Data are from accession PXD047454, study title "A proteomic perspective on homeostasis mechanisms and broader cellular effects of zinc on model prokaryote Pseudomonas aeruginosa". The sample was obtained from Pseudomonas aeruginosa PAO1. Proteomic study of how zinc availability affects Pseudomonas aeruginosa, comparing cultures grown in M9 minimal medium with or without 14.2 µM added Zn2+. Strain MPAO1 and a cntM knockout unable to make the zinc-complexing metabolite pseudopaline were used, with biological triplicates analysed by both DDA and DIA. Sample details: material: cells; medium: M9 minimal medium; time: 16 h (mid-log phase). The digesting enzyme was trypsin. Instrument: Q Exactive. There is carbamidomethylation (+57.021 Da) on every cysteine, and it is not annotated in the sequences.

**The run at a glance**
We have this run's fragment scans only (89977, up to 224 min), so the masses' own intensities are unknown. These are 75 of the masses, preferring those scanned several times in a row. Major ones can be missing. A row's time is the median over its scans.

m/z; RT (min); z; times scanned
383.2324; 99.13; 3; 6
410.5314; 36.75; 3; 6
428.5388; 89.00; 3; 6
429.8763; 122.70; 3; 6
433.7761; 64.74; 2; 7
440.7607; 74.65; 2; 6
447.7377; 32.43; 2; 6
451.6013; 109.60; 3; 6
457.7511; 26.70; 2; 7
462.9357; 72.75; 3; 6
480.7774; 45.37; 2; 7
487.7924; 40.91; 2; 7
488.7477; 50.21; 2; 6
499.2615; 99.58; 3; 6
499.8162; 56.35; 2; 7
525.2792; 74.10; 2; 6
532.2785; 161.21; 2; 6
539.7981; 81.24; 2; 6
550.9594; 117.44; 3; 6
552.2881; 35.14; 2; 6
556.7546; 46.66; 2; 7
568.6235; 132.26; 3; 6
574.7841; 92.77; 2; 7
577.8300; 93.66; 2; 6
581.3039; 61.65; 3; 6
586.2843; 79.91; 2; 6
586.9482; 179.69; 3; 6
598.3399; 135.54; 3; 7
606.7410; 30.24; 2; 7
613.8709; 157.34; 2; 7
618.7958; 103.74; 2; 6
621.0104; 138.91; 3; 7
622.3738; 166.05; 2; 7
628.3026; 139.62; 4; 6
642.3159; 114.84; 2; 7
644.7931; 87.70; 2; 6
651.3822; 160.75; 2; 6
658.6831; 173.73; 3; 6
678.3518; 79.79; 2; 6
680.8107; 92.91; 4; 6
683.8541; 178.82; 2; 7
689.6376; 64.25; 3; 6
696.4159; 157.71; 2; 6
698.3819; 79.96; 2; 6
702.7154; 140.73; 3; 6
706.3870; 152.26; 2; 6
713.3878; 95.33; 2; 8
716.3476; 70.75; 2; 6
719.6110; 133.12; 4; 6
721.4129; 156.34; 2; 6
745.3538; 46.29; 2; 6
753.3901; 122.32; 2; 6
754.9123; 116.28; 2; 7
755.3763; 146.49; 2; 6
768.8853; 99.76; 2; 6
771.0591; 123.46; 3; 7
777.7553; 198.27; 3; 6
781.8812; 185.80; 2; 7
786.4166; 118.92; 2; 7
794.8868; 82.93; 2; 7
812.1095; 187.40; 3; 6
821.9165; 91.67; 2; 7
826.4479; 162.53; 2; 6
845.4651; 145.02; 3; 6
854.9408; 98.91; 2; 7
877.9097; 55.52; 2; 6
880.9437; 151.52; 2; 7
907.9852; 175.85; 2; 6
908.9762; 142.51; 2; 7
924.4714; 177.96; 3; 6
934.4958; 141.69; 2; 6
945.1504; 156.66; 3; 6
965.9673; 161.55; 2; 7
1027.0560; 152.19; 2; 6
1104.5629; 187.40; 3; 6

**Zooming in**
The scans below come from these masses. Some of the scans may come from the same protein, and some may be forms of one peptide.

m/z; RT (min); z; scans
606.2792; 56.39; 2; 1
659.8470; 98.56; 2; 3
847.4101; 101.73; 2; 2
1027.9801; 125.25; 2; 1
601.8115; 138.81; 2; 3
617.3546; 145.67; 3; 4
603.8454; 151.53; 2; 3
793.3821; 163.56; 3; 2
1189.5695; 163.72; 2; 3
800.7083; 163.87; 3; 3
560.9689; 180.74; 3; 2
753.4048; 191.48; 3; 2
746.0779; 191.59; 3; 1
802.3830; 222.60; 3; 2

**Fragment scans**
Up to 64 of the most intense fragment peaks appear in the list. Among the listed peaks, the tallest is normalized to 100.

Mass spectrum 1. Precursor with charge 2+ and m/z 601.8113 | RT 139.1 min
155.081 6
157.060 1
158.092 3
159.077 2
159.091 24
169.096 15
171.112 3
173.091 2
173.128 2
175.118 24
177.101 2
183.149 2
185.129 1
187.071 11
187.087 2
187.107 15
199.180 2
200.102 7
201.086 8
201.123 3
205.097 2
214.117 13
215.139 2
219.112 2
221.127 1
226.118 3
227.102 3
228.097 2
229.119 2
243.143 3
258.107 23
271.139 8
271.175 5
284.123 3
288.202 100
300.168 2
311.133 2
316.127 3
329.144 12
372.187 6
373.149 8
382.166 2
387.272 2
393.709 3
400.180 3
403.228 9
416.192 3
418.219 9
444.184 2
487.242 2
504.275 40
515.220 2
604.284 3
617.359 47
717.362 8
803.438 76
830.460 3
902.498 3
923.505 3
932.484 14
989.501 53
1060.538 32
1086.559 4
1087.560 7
Sequences that fit:
1. AAAGEWLTDLR (99%)
From: Phenylalanine--tRNA ligase beta subunit (pheT, Q9I0A4)
Identified fragments:
155.081 6 unknown
157.060 1 unknown
158.092 3 y1-NH3
159.077 2 int(GE-CO)
159.091 24 imm. W
169.096 15 unknown
171.112 3 unknown
173.091 2 unknown
173.128 2 unknown
175.118 24 y1
177.101 2 unknown
183.149 2 unknown
185.129 1 unknown
187.071 11 int(GE)
187.087 2 unknown
187.107 15 unknown
199.180 2 unknown
200.102 7 int(AAG)
201.086 8 unknown
201.123 3 int(DL-CO)
205.097 2 unknown
214.117 13 b3
215.139 2 int(LT)
219.112 2 unknown
221.127 1 unknown
226.118 3 unknown
227.102 3 unknown
228.097 2 unknown
229.119 2 int(DL)
243.143 3 a4
258.107 23 int(AGE)
271.139 8 b4
271.175 5 y2-NH3
284.123 3 unknown
288.202 100 y2
300.168 2 int(WL)
311.133 2 unknown
316.127 3 int(EW)
329.144 12 int(AAGE)
372.187 6 a5
373.149 8 int(GEW)
382.166 2 b5-H2O
387.272 2 unknown
393.709 3 y6-NH3²⁺
400.180 3 b5
403.228 9 y3
416.192 3 unknown
418.219 9 unknown
444.184 2 int(AGEW)
487.242 2 unknown
504.275 40 y4
515.220 2 unknown
604.284 3 unknown
617.359 47 y5
717.362 8 unknown
803.438 76 y6
830.460 3 unknown
902.498 3 unknown
923.505 3 unknown
932.484 14 y7
989.501 53 y8
1060.538 32 y9
1086.559 4 unknown
1087.560 7 unknown

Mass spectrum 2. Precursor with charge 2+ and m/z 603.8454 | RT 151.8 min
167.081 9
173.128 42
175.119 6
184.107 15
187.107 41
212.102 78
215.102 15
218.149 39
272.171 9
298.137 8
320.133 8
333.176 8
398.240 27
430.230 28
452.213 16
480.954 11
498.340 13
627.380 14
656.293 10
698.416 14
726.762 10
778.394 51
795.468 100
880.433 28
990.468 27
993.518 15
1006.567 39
Sequences that fit:
1. SLPNPAELLPR (99%)
From: Bifunctional protein PyrR (pyrR, Q9X6W6)
Identified fragments:
167.081 9 unknown
173.128 42 a2
175.119 6 y1
184.107 15 unknown
187.107 41 unknown
212.102 78 unknown
215.102 15 unknown
218.149 39 unknown
272.171 9 y2
298.137 8 unknown
320.133 8 unknown
333.176 8 unknown
398.240 27 y7²⁺
430.230 28 unknown
452.213 16 unknown
480.954 11 unknown
498.340 13 y4
627.380 14 y5
656.293 10 unknown
698.416 14 y6
726.762 10 unknown
778.394 51 unknown
795.468 100 y7
880.433 28 unknown
990.468 27 unknown
993.518 15 unknown
1006.567 39 y9

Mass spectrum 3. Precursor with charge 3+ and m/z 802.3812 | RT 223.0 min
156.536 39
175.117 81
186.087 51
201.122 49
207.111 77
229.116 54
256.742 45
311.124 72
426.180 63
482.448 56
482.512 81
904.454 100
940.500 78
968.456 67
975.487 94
Sequences that fit: not identified

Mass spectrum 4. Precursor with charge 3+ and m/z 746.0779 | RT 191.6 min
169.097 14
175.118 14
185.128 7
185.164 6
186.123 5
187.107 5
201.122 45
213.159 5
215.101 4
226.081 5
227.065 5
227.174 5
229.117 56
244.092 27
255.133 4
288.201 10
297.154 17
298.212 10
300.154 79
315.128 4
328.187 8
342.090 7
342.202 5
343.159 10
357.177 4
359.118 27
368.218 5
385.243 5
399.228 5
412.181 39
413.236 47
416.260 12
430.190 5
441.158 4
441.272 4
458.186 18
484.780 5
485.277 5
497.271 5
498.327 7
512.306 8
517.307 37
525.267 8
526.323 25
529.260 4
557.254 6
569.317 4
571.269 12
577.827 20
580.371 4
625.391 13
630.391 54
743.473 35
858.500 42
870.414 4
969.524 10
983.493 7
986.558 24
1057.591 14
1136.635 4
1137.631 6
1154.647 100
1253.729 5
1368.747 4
Sequences that fit:
1. DLALLVDQDVPAQDILTQIR (99%)
From: Phenylalanine--tRNA ligase beta subunit (pheT, Q9I0A4)
Identified fragments:
169.097 14 int(PA)
175.118 14 y1
185.128 7 int(LA)
185.164 6 int(LV-CO)
186.123 5 unknown
187.107 5 int(VD-CO)
201.122 45 a2
213.159 5 int(LV)
215.101 4 int(VD)
226.081 5 unknown
227.065 5 unknown
227.174 5 int(LL)
229.117 56 b2
244.092 27 int(DQ)
255.133 4 unknown
288.201 10 y2
297.154 17 int(PAQ)
298.212 10 int(LAL)
300.154 79 b3
315.128 4 int(AQD)
328.187 8 int(LVD)
342.090 7 unknown
342.202 5 int(DIL)
343.159 10 int(VDQ)
357.177 4 int(QDI)
359.118 27 int(DQD)
368.218 5 unknown
385.243 5 a4
399.228 5 unknown
412.181 39 int(PAQD)
413.236 47 b4
416.260 12 y3
430.190 5 unknown
441.158 4 unknown
441.272 4 int(LLVD)
458.186 18 int(VDQD)
484.780 5 y8-H2O²⁺
485.277 5 y8-H2O²⁺+i
497.271 5 unknown
498.327 7 a5
512.306 8 unknown
517.307 37 y4
525.267 8 int(PAQDI)
526.323 25 b5
529.260 4 unknown
557.254 6 unknown
569.317 4 y10-NH3²⁺
571.269 12 unknown
577.827 20 y10²⁺
580.371 4 unknown
625.391 13 b6
630.391 54 y5
743.473 35 y6
858.500 42 y7
870.414 4 unknown
969.524 10 y8-NH3
983.493 7 b9
986.558 24 y8
1057.591 14 y9
1136.635 4 y10-H2O
1137.631 6 y10-NH3
1154.647 100 y10
1253.729 5 unknown
1368.747 4 y12

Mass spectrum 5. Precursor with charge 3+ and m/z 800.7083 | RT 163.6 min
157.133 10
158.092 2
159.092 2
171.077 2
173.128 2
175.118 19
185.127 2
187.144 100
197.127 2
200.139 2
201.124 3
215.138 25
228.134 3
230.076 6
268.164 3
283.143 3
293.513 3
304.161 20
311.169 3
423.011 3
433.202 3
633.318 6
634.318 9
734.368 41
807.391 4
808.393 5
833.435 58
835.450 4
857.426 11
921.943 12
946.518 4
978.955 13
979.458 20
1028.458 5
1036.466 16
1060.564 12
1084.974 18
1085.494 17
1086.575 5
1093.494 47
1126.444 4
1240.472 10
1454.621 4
Sequences that fit:
1. TLNDDEVNSTTQNIVTSLEER with a sodium ion in place of a proton (+21.982 Da) (unlocalised) (90%)
From: Phenylalanine--tRNA ligase beta subunit (pheT, Q9I0A4)
Identified fragments:
157.133 10 unknown
158.092 2 y1-NH3
159.092 2 unknown
171.077 2 unknown
173.128 2 int(VT-CO)
175.118 19 y1
185.127 2 unknown
187.144 100 a2
197.127 2 b2-H2O
200.139 2 int(LN-CO)
201.124 3 int(VT)
215.138 25 b2
228.134 3 int(LN)
230.076 6 int(ND)
268.164 3 unknown
283.143 3 unknown
293.513 3 unknown
304.161 20 y2
311.169 3 b3-H2O
423.011 3 unknown
433.202 3 y3
633.318 6 y5
634.318 9 unknown
734.368 41 y6
807.391 4 unknown
808.393 5 unknown
833.435 58 y7
835.450 4 unknown
857.426 11 unknown
921.943 12 unknown
946.518 4 y8
978.955 13 y17²⁺
979.458 20 y17²⁺+i
1028.458 5 unknown
1036.466 16 y18²⁺
1060.564 12 y9
1084.974 18 y19-NH3²⁺
1085.494 17 unknown
1086.575 5 unknown
1093.494 47 y19²⁺
1126.444 4 unknown
1240.472 10 unknown
1454.621 4 unknown

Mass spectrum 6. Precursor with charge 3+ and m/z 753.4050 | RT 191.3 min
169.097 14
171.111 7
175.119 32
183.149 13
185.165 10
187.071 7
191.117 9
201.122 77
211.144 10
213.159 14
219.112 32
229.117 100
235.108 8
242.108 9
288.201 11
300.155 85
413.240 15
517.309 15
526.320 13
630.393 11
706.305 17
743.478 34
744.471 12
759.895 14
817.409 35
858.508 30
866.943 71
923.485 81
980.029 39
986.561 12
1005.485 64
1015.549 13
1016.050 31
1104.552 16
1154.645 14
Compared with scan 4, this peptide measures about 21.98 Da heavier. The peaks in common include scan 4's y1, y2, y4, y5, y6, y7, y8 and y10. Shifted by that mass: scan 4's b9 to 1005.485.
Sequences that fit:
1. DLALLVDQDVPAQDILTQIR plus a sodium ion in place of a proton (+21.982 Da), site not determined (90%)
From: Phenylalanine--tRNA ligase beta subunit (pheT, Q9I0A4)
Identified fragments:
169.097 14 int(PA)
171.111 7 unknown
175.119 32 y1
183.149 13 unknown
185.165 10 int(LV-CO)
187.071 7 unknown
191.117 9 unknown
201.122 77 a2
211.144 10 unknown
213.159 14 int(LV)
219.112 32 unknown
229.117 100 b2
235.108 8 unknown
242.108 9 unknown
288.201 11 y2
300.155 85 b3
413.240 15 b4
517.309 15 y4
526.320 13 b5
630.393 11 y5
706.305 17 unknown
743.478 34 y6
744.471 12 unknown
759.895 14 y13²⁺
817.409 35 y14²⁺
858.508 30 y7
866.943 71 y15²⁺
923.485 81 y16²⁺
980.029 39 y17²⁺
986.561 12 y8
1005.485 64 b9
1015.549 13 y18²⁺
1016.050 31 unknown
1104.552 16 b10
1154.645 14 y10

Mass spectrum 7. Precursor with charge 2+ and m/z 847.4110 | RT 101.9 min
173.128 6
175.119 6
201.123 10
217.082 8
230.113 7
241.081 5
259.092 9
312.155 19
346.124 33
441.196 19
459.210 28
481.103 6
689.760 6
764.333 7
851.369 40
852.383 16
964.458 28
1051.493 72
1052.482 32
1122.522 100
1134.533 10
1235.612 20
Sequences that fit:
1. LSEEIASLSTEETER (99%)
From: Probable outer membrane protein (PA2900, Q9HZU7)
Identified fragments:
173.128 6 a2
175.119 6 y1
201.123 10 b2
217.082 8 int(SE)
230.113 7 unknown
241.081 5 int(EE-H2O)
259.092 9 int(EE)
312.155 19 b3-H2O
346.124 33 int(SEE)
441.196 19 b4-H2O
459.210 28 b4
481.103 6 unknown
689.760 6 unknown
764.333 7 y6
851.369 40 y7
852.383 16 unknown
964.458 28 y8
1051.493 72 y9
1052.482 32 unknown
1122.522 100 y10
1134.533 10 unknown
1235.612 20 y11

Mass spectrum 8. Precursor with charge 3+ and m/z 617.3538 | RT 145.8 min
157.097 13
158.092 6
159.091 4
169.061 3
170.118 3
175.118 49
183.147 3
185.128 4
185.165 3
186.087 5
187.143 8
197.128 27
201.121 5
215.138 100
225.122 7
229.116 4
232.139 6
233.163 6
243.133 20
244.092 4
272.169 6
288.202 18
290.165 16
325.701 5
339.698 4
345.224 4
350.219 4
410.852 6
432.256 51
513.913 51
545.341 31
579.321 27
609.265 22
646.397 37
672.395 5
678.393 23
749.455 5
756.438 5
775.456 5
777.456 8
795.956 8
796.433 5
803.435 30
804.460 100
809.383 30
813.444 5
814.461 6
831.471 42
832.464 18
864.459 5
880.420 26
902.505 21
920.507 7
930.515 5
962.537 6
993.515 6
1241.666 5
Sequences that fit:
1. ELPIRPDVVGQTLSLGR (99%)
From: Bifunctional protein PyrR (pyrR, Q9X6W6)
Identified fragments:
157.097 13 int(VG)
158.092 6 y1-NH3
159.091 4 unknown
169.061 3 unknown
170.118 3 unknown
175.118 49 y1
183.147 3 unknown
185.128 4 unknown
185.165 3 unknown
186.087 5 int(GQ)
187.143 8 unknown
197.128 27 unknown
201.121 5 int(LS)
215.138 100 a2
225.122 7 b2-H2O
229.116 4 unknown
232.139 6 y2
233.163 6 unknown
243.133 20 b2
244.092 4 unknown
272.169 6 unknown
288.202 18 unknown
290.165 16 unknown
325.701 5 unknown
339.698 4 unknown
345.224 4 y3
350.219 4 unknown
410.852 6 unknown
432.256 51 y4
513.913 51 unknown
545.341 31 y5
579.321 27 int(PIRPD)
609.265 22 unknown
646.397 37 y6
672.395 5 unknown
678.393 23 int(PIRPDV)
749.455 5 unknown
756.438 5 y7-H2O
775.456 5 unknown
777.456 8 unknown
795.956 8 y15-NH3²⁺
796.433 5 unknown
803.435 30 b7-H2O
804.460 100 y15²⁺
809.383 30 unknown
813.444 5 y8-H2O
814.461 6 unknown
831.471 42 y8
832.464 18 unknown
864.459 5 unknown
880.420 26 unknown
902.505 21 b8-H2O
920.507 7 b8
930.515 5 unknown
962.537 6 unknown
993.515 6 unknown
1241.666 5 y12

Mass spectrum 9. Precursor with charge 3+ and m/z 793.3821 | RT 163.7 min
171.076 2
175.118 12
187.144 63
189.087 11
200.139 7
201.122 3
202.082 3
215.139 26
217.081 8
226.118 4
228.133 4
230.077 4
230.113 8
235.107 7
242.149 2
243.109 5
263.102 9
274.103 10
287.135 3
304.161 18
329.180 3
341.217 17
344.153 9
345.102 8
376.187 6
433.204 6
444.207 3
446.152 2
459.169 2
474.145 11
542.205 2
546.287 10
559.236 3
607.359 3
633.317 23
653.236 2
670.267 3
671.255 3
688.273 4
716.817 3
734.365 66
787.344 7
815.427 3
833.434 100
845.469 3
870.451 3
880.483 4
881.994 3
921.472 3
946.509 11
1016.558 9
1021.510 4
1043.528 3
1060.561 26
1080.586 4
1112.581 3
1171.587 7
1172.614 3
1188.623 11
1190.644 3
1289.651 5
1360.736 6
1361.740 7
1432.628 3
Relative to scan 5, the neutral mass is about 21.98 Da lighter. The peaks in common include that scan's y1, y2, y3, y5, y6, y7, y8 and y9.
Sequences that fit:
1. TLNDDEVNSTTQNIVTSLEER (99%)
From: Phenylalanine--tRNA ligase beta subunit (pheT, Q9I0A4)
Identified fragments:
171.076 2 int(ST-H2O)
175.118 12 y1
187.144 63 a2
189.087 11 int(ST)
200.139 7 int(LN-CO)
201.122 3 int(VT)
202.082 3 int(NS)
215.139 26 b2
217.081 8 unknown
226.118 4 unknown
228.133 4 int(LN)
230.077 4 int(ND)
230.113 8 int(TQ)
235.107 7 unknown
242.149 2 unknown
243.109 5 int(QN)
263.102 9 unknown
274.103 10 unknown
287.135 3 y2-NH3
304.161 18 y2
329.180 3 b3
341.217 17 unknown
344.153 9 int(TQN)
345.102 8 int(NDD)
376.187 6 unknown
433.204 6 y3
444.207 3 b4
446.152 2 unknown
459.169 2 int(DDEV)
474.145 11 int(NDDE)
542.205 2 b5-NH3
546.287 10 y4
559.236 3 b5
607.359 3 unknown
633.317 23 y5
653.236 2 unknown
670.267 3 b6-H2O
671.255 3 b6-NH3
688.273 4 b6
716.817 3 unknown
734.365 66 y6
787.344 7 b7
815.427 3 y7-H2O
833.434 100 y7
845.469 3 unknown
870.451 3 unknown
880.483 4 unknown
881.994 3 unknown
921.472 3 unknown
946.509 11 y8
1016.558 9 unknown
1021.510 4 unknown
1043.528 3 y9-NH3
1060.561 26 y9
1080.586 4 unknown
1112.581 3 unknown
1171.587 7 y10-NH3
1172.614 3 unknown
1188.623 11 y10
1190.644 3 unknown
1289.651 5 y11
1360.736 6 unknown
1361.740 7 unknown
1432.628 3 b13

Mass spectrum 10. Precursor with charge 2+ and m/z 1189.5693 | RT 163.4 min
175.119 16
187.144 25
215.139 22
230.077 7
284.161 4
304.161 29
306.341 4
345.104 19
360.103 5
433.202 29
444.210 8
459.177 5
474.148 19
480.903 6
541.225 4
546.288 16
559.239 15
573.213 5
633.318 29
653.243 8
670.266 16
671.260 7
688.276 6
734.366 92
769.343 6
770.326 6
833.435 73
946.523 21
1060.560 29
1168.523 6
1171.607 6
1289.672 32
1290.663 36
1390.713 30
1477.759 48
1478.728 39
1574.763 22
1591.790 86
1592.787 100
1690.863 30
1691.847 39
Same neutral mass as scan 9, at another charge and at about the same time. Recurring here: scan 9's y3, y4, y5, y6, y7, y8, y9 and y11.
Sequences that fit:
1. TLNDDEVNSTTQNIVTSLEER (99%)
From: Phenylalanine--tRNA ligase beta subunit (pheT, Q9I0A4)
Identified fragments:
175.119 16 y1
187.144 25 a2
215.139 22 b2
230.077 7 int(ND)
284.161 4 unknown
304.161 29 y2
306.341 4 unknown
345.104 19 int(NDD)
360.103 5 int(DDE)
433.202 29 y3
444.210 8 b4
459.177 5 unknown
474.148 19 int(NDDE)
480.903 6 unknown
541.225 4 b5-H2O
546.288 16 y4
559.239 15 b5
573.213 5 unknown
633.318 29 y5
653.243 8 unknown
670.266 16 b6-H2O
671.260 7 b6-NH3
688.276 6 b6
734.366 92 y6
769.343 6 b7-H2O
770.326 6 b7-NH3
833.435 73 y7
946.523 21 y8
1060.560 29 y9
1168.523 6 unknown
1171.607 6 y10-NH3
1289.672 32 y11
1290.663 36 unknown
1390.713 30 y12
1477.759 48 y13
1478.728 39 unknown
1574.763 22 y14-NH3
1591.790 86 y14
1592.787 100 y14+i
1690.863 30 y15
1691.847 39 unknown

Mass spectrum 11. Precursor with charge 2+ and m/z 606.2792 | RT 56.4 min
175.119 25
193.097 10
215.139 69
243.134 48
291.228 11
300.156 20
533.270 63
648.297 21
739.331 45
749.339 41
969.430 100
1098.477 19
Sequences that fit:
1. IEGYTDSVGDR (99%)
From: Probable outer membrane protein (PA2900, Q9HZU7)
Identified fragments:
175.119 25 y1
193.097 10 unknown
215.139 69 a2
243.134 48 b2
291.228 11 unknown
300.156 20 b3
533.270 63 y5
648.297 21 y6
739.331 45 unknown
749.339 41 y7
969.430 100 y9
1098.477 19 y10

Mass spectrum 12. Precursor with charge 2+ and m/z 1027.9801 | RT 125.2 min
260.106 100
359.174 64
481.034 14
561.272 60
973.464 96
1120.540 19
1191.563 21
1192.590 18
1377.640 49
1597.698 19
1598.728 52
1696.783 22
Sequences that fit:
1. MQVVGYGEAFPVTDNASNR (90%)
From: Probable outer membrane protein (PA2900, Q9HZU7)
Identified fragments:
260.106 100 b2
359.174 64 b3
481.034 14 unknown
561.272 60 y5
973.464 96 y9
1120.540 19 y10
1191.563 21 y11
1192.590 18 unknown
1377.640 49 y13
1597.698 19 y15
1598.728 52 unknown
1696.783 22 y16

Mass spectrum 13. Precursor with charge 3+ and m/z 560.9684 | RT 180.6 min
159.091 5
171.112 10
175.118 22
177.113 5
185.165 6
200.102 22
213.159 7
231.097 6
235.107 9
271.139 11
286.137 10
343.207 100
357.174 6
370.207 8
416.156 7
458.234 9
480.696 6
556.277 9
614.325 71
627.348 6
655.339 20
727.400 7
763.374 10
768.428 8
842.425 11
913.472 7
Sequences that fit:
1. AQAVADVLADLGVDPAR (99%)
From: Probable outer membrane protein (PA2900, Q9HZU7)
Identified fragments:
159.091 5 unknown
171.112 10 int(AV)
175.118 22 y1
177.113 5 unknown
185.165 6 int(VL-CO)
200.102 22 b2
213.159 7 int(VL)
231.097 6 unknown
235.107 9 unknown
271.139 11 b3
286.137 10 int(VAD)
343.207 100 y3
357.174 6 int(AVAD)
370.207 8 b4
416.156 7 unknown
458.234 9 y4
480.696 6 unknown
556.277 9 unknown
614.325 71 y6
627.348 6 a7
655.339 20 b7
727.400 7 y7
763.374 10 unknown
768.428 8 b8
842.425 11 unknown
913.472 7 y9

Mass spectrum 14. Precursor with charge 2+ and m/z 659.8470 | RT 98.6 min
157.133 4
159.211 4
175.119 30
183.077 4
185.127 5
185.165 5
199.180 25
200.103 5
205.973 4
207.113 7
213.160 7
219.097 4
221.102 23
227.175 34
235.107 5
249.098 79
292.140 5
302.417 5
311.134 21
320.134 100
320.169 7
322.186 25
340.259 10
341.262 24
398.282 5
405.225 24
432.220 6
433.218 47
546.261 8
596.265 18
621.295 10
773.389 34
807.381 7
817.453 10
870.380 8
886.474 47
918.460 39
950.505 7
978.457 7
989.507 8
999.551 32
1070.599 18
Sequences that fit:
1. (pyro)-QHALLNLNQER (99%)
From: Probable outer membrane protein (PA2900, Q9HZU7)
Identified fragments:
157.133 4 int(AL-CO)
159.211 4 unknown
175.119 30 y1
183.077 4 unknown
185.127 5 int(AL)
185.165 5 unknown
199.180 25 int(LL-CO)
200.103 5 unknown
205.973 4 unknown
207.113 7 unknown
213.160 7 unknown
219.097 4 unknown
221.102 23 a2
227.175 34 int(LL)
235.107 5 unknown
249.098 79 b2
292.140 5 a3
302.417 5 unknown
311.134 21 unknown
320.134 100 b3
320.169 7 unknown
322.186 25 int(HAL)
340.259 10 unknown
341.262 24 unknown
398.282 5 unknown
405.225 24 a4
432.220 6 y3
433.218 47 b4
546.261 8 y4
596.265 18 unknown
621.295 10 unknown
773.389 34 y6
807.381 7 unknown
817.453 10 unknown
870.380 8 unknown
886.474 47 y7
918.460 39 unknown
950.505 7 unknown
978.457 7 unknown
989.507 8 unknown
999.551 32 y8
1070.599 18 y9

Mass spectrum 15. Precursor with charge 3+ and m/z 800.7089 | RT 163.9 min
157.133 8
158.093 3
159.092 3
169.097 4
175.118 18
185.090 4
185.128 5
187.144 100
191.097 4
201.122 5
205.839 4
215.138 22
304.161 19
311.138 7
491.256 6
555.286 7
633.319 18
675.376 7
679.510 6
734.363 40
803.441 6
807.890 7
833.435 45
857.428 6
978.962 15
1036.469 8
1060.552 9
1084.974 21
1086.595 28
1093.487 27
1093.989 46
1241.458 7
Sequences that fit:
1. TLNDDEVNSTTQNIVTSLEER, carrying a sodium ion in place of a proton (+21.982 Da) at an undetermined site (40%)
From: Phenylalanine--tRNA ligase beta subunit (pheT, Q9I0A4), if the peptide is right
Identified fragments:
157.133 8 unknown
158.093 3 y1-NH3
159.092 3 unknown
169.097 4 unknown
175.118 18 y1
185.090 4 unknown
185.128 5 unknown
187.144 100 a2
191.097 4 unknown
201.122 5 int(VT)
205.839 4 unknown
215.138 22 b2
304.161 19 y2
311.138 7 unknown
491.256 6 unknown
555.286 7 unknown
633.319 18 y5
675.376 7 unknown
679.510 6 unknown
734.363 40 y6
803.441 6 unknown
807.890 7 unknown
833.435 45 y7
857.428 6 unknown
978.962 15 y17²⁺
1036.469 8 y18²⁺
1060.552 9 y9
1084.974 21 y19-NH3²⁺
1086.595 28 unknown
1093.487 27 y19²⁺
1093.989 46 y19²⁺+i
1241.458 7 unknown

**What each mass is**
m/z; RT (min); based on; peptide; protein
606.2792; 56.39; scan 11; IEGYTDSVGDR; Probable outer membrane protein (Q9HZU7)
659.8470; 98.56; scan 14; (pyro)-QHALLNLNQER; Probable outer membrane protein (Q9HZU7)
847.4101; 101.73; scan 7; LSEEIASLSTEETER; Probable outer membrane protein (Q9HZU7)
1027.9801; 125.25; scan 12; MQVVGYGEAFPVTDNASNR; Probable outer membrane protein (Q9HZU7)
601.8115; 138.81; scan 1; AAAGEWLTDLR; pheT
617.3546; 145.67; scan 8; ELPIRPDVVGQTLSLGR; pyrR
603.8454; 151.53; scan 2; SLPNPAELLPR; pyrR
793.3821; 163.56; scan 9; TLNDDEVNSTTQNIVTSLEER; pheT
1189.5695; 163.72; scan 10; TLNDDEVNSTTQNIVTSLEER; pheT
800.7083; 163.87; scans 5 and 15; TLNDDEVNSTTQNIVTSLEER, carrying a sodium ion in place of a proton (+21.982 Da) at an undetermined site; pheT
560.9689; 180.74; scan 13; AQAVADVLADLGVDPAR; Probable outer membrane protein (Q9HZU7)
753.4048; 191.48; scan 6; DLALLVDQDVPAQDILTQIR with a sodium ion in place of a proton (+21.982 Da); the site is not settled; pheT
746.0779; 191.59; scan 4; DLALLVDQDVPAQDILTQIR; pheT
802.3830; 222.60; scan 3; unknown; -

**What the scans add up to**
- Scans 1, 4, 5, 6, 9 and 10: 3 peptides of Phenylalanine--tRNA ligase beta subunit (pheT, Q9I0A4). These scans cover residues 706-736 and 765-785 of its 792 residues. Scan 15 may belong here too.
- Scans 2 and 8: 2 peptides of Bifunctional protein PyrR (pyrR, Q9X6W6). These scans cover residues 2-12 and 131-147 of its 170 residues.
- Scans 7, 11, 12, 13 and 14: 5 peptides of Probable outer membrane protein (PA2900, Q9HZU7). These scans cover residues 93-103, 133-147, 190-200 and 211-246 of its 269 residues.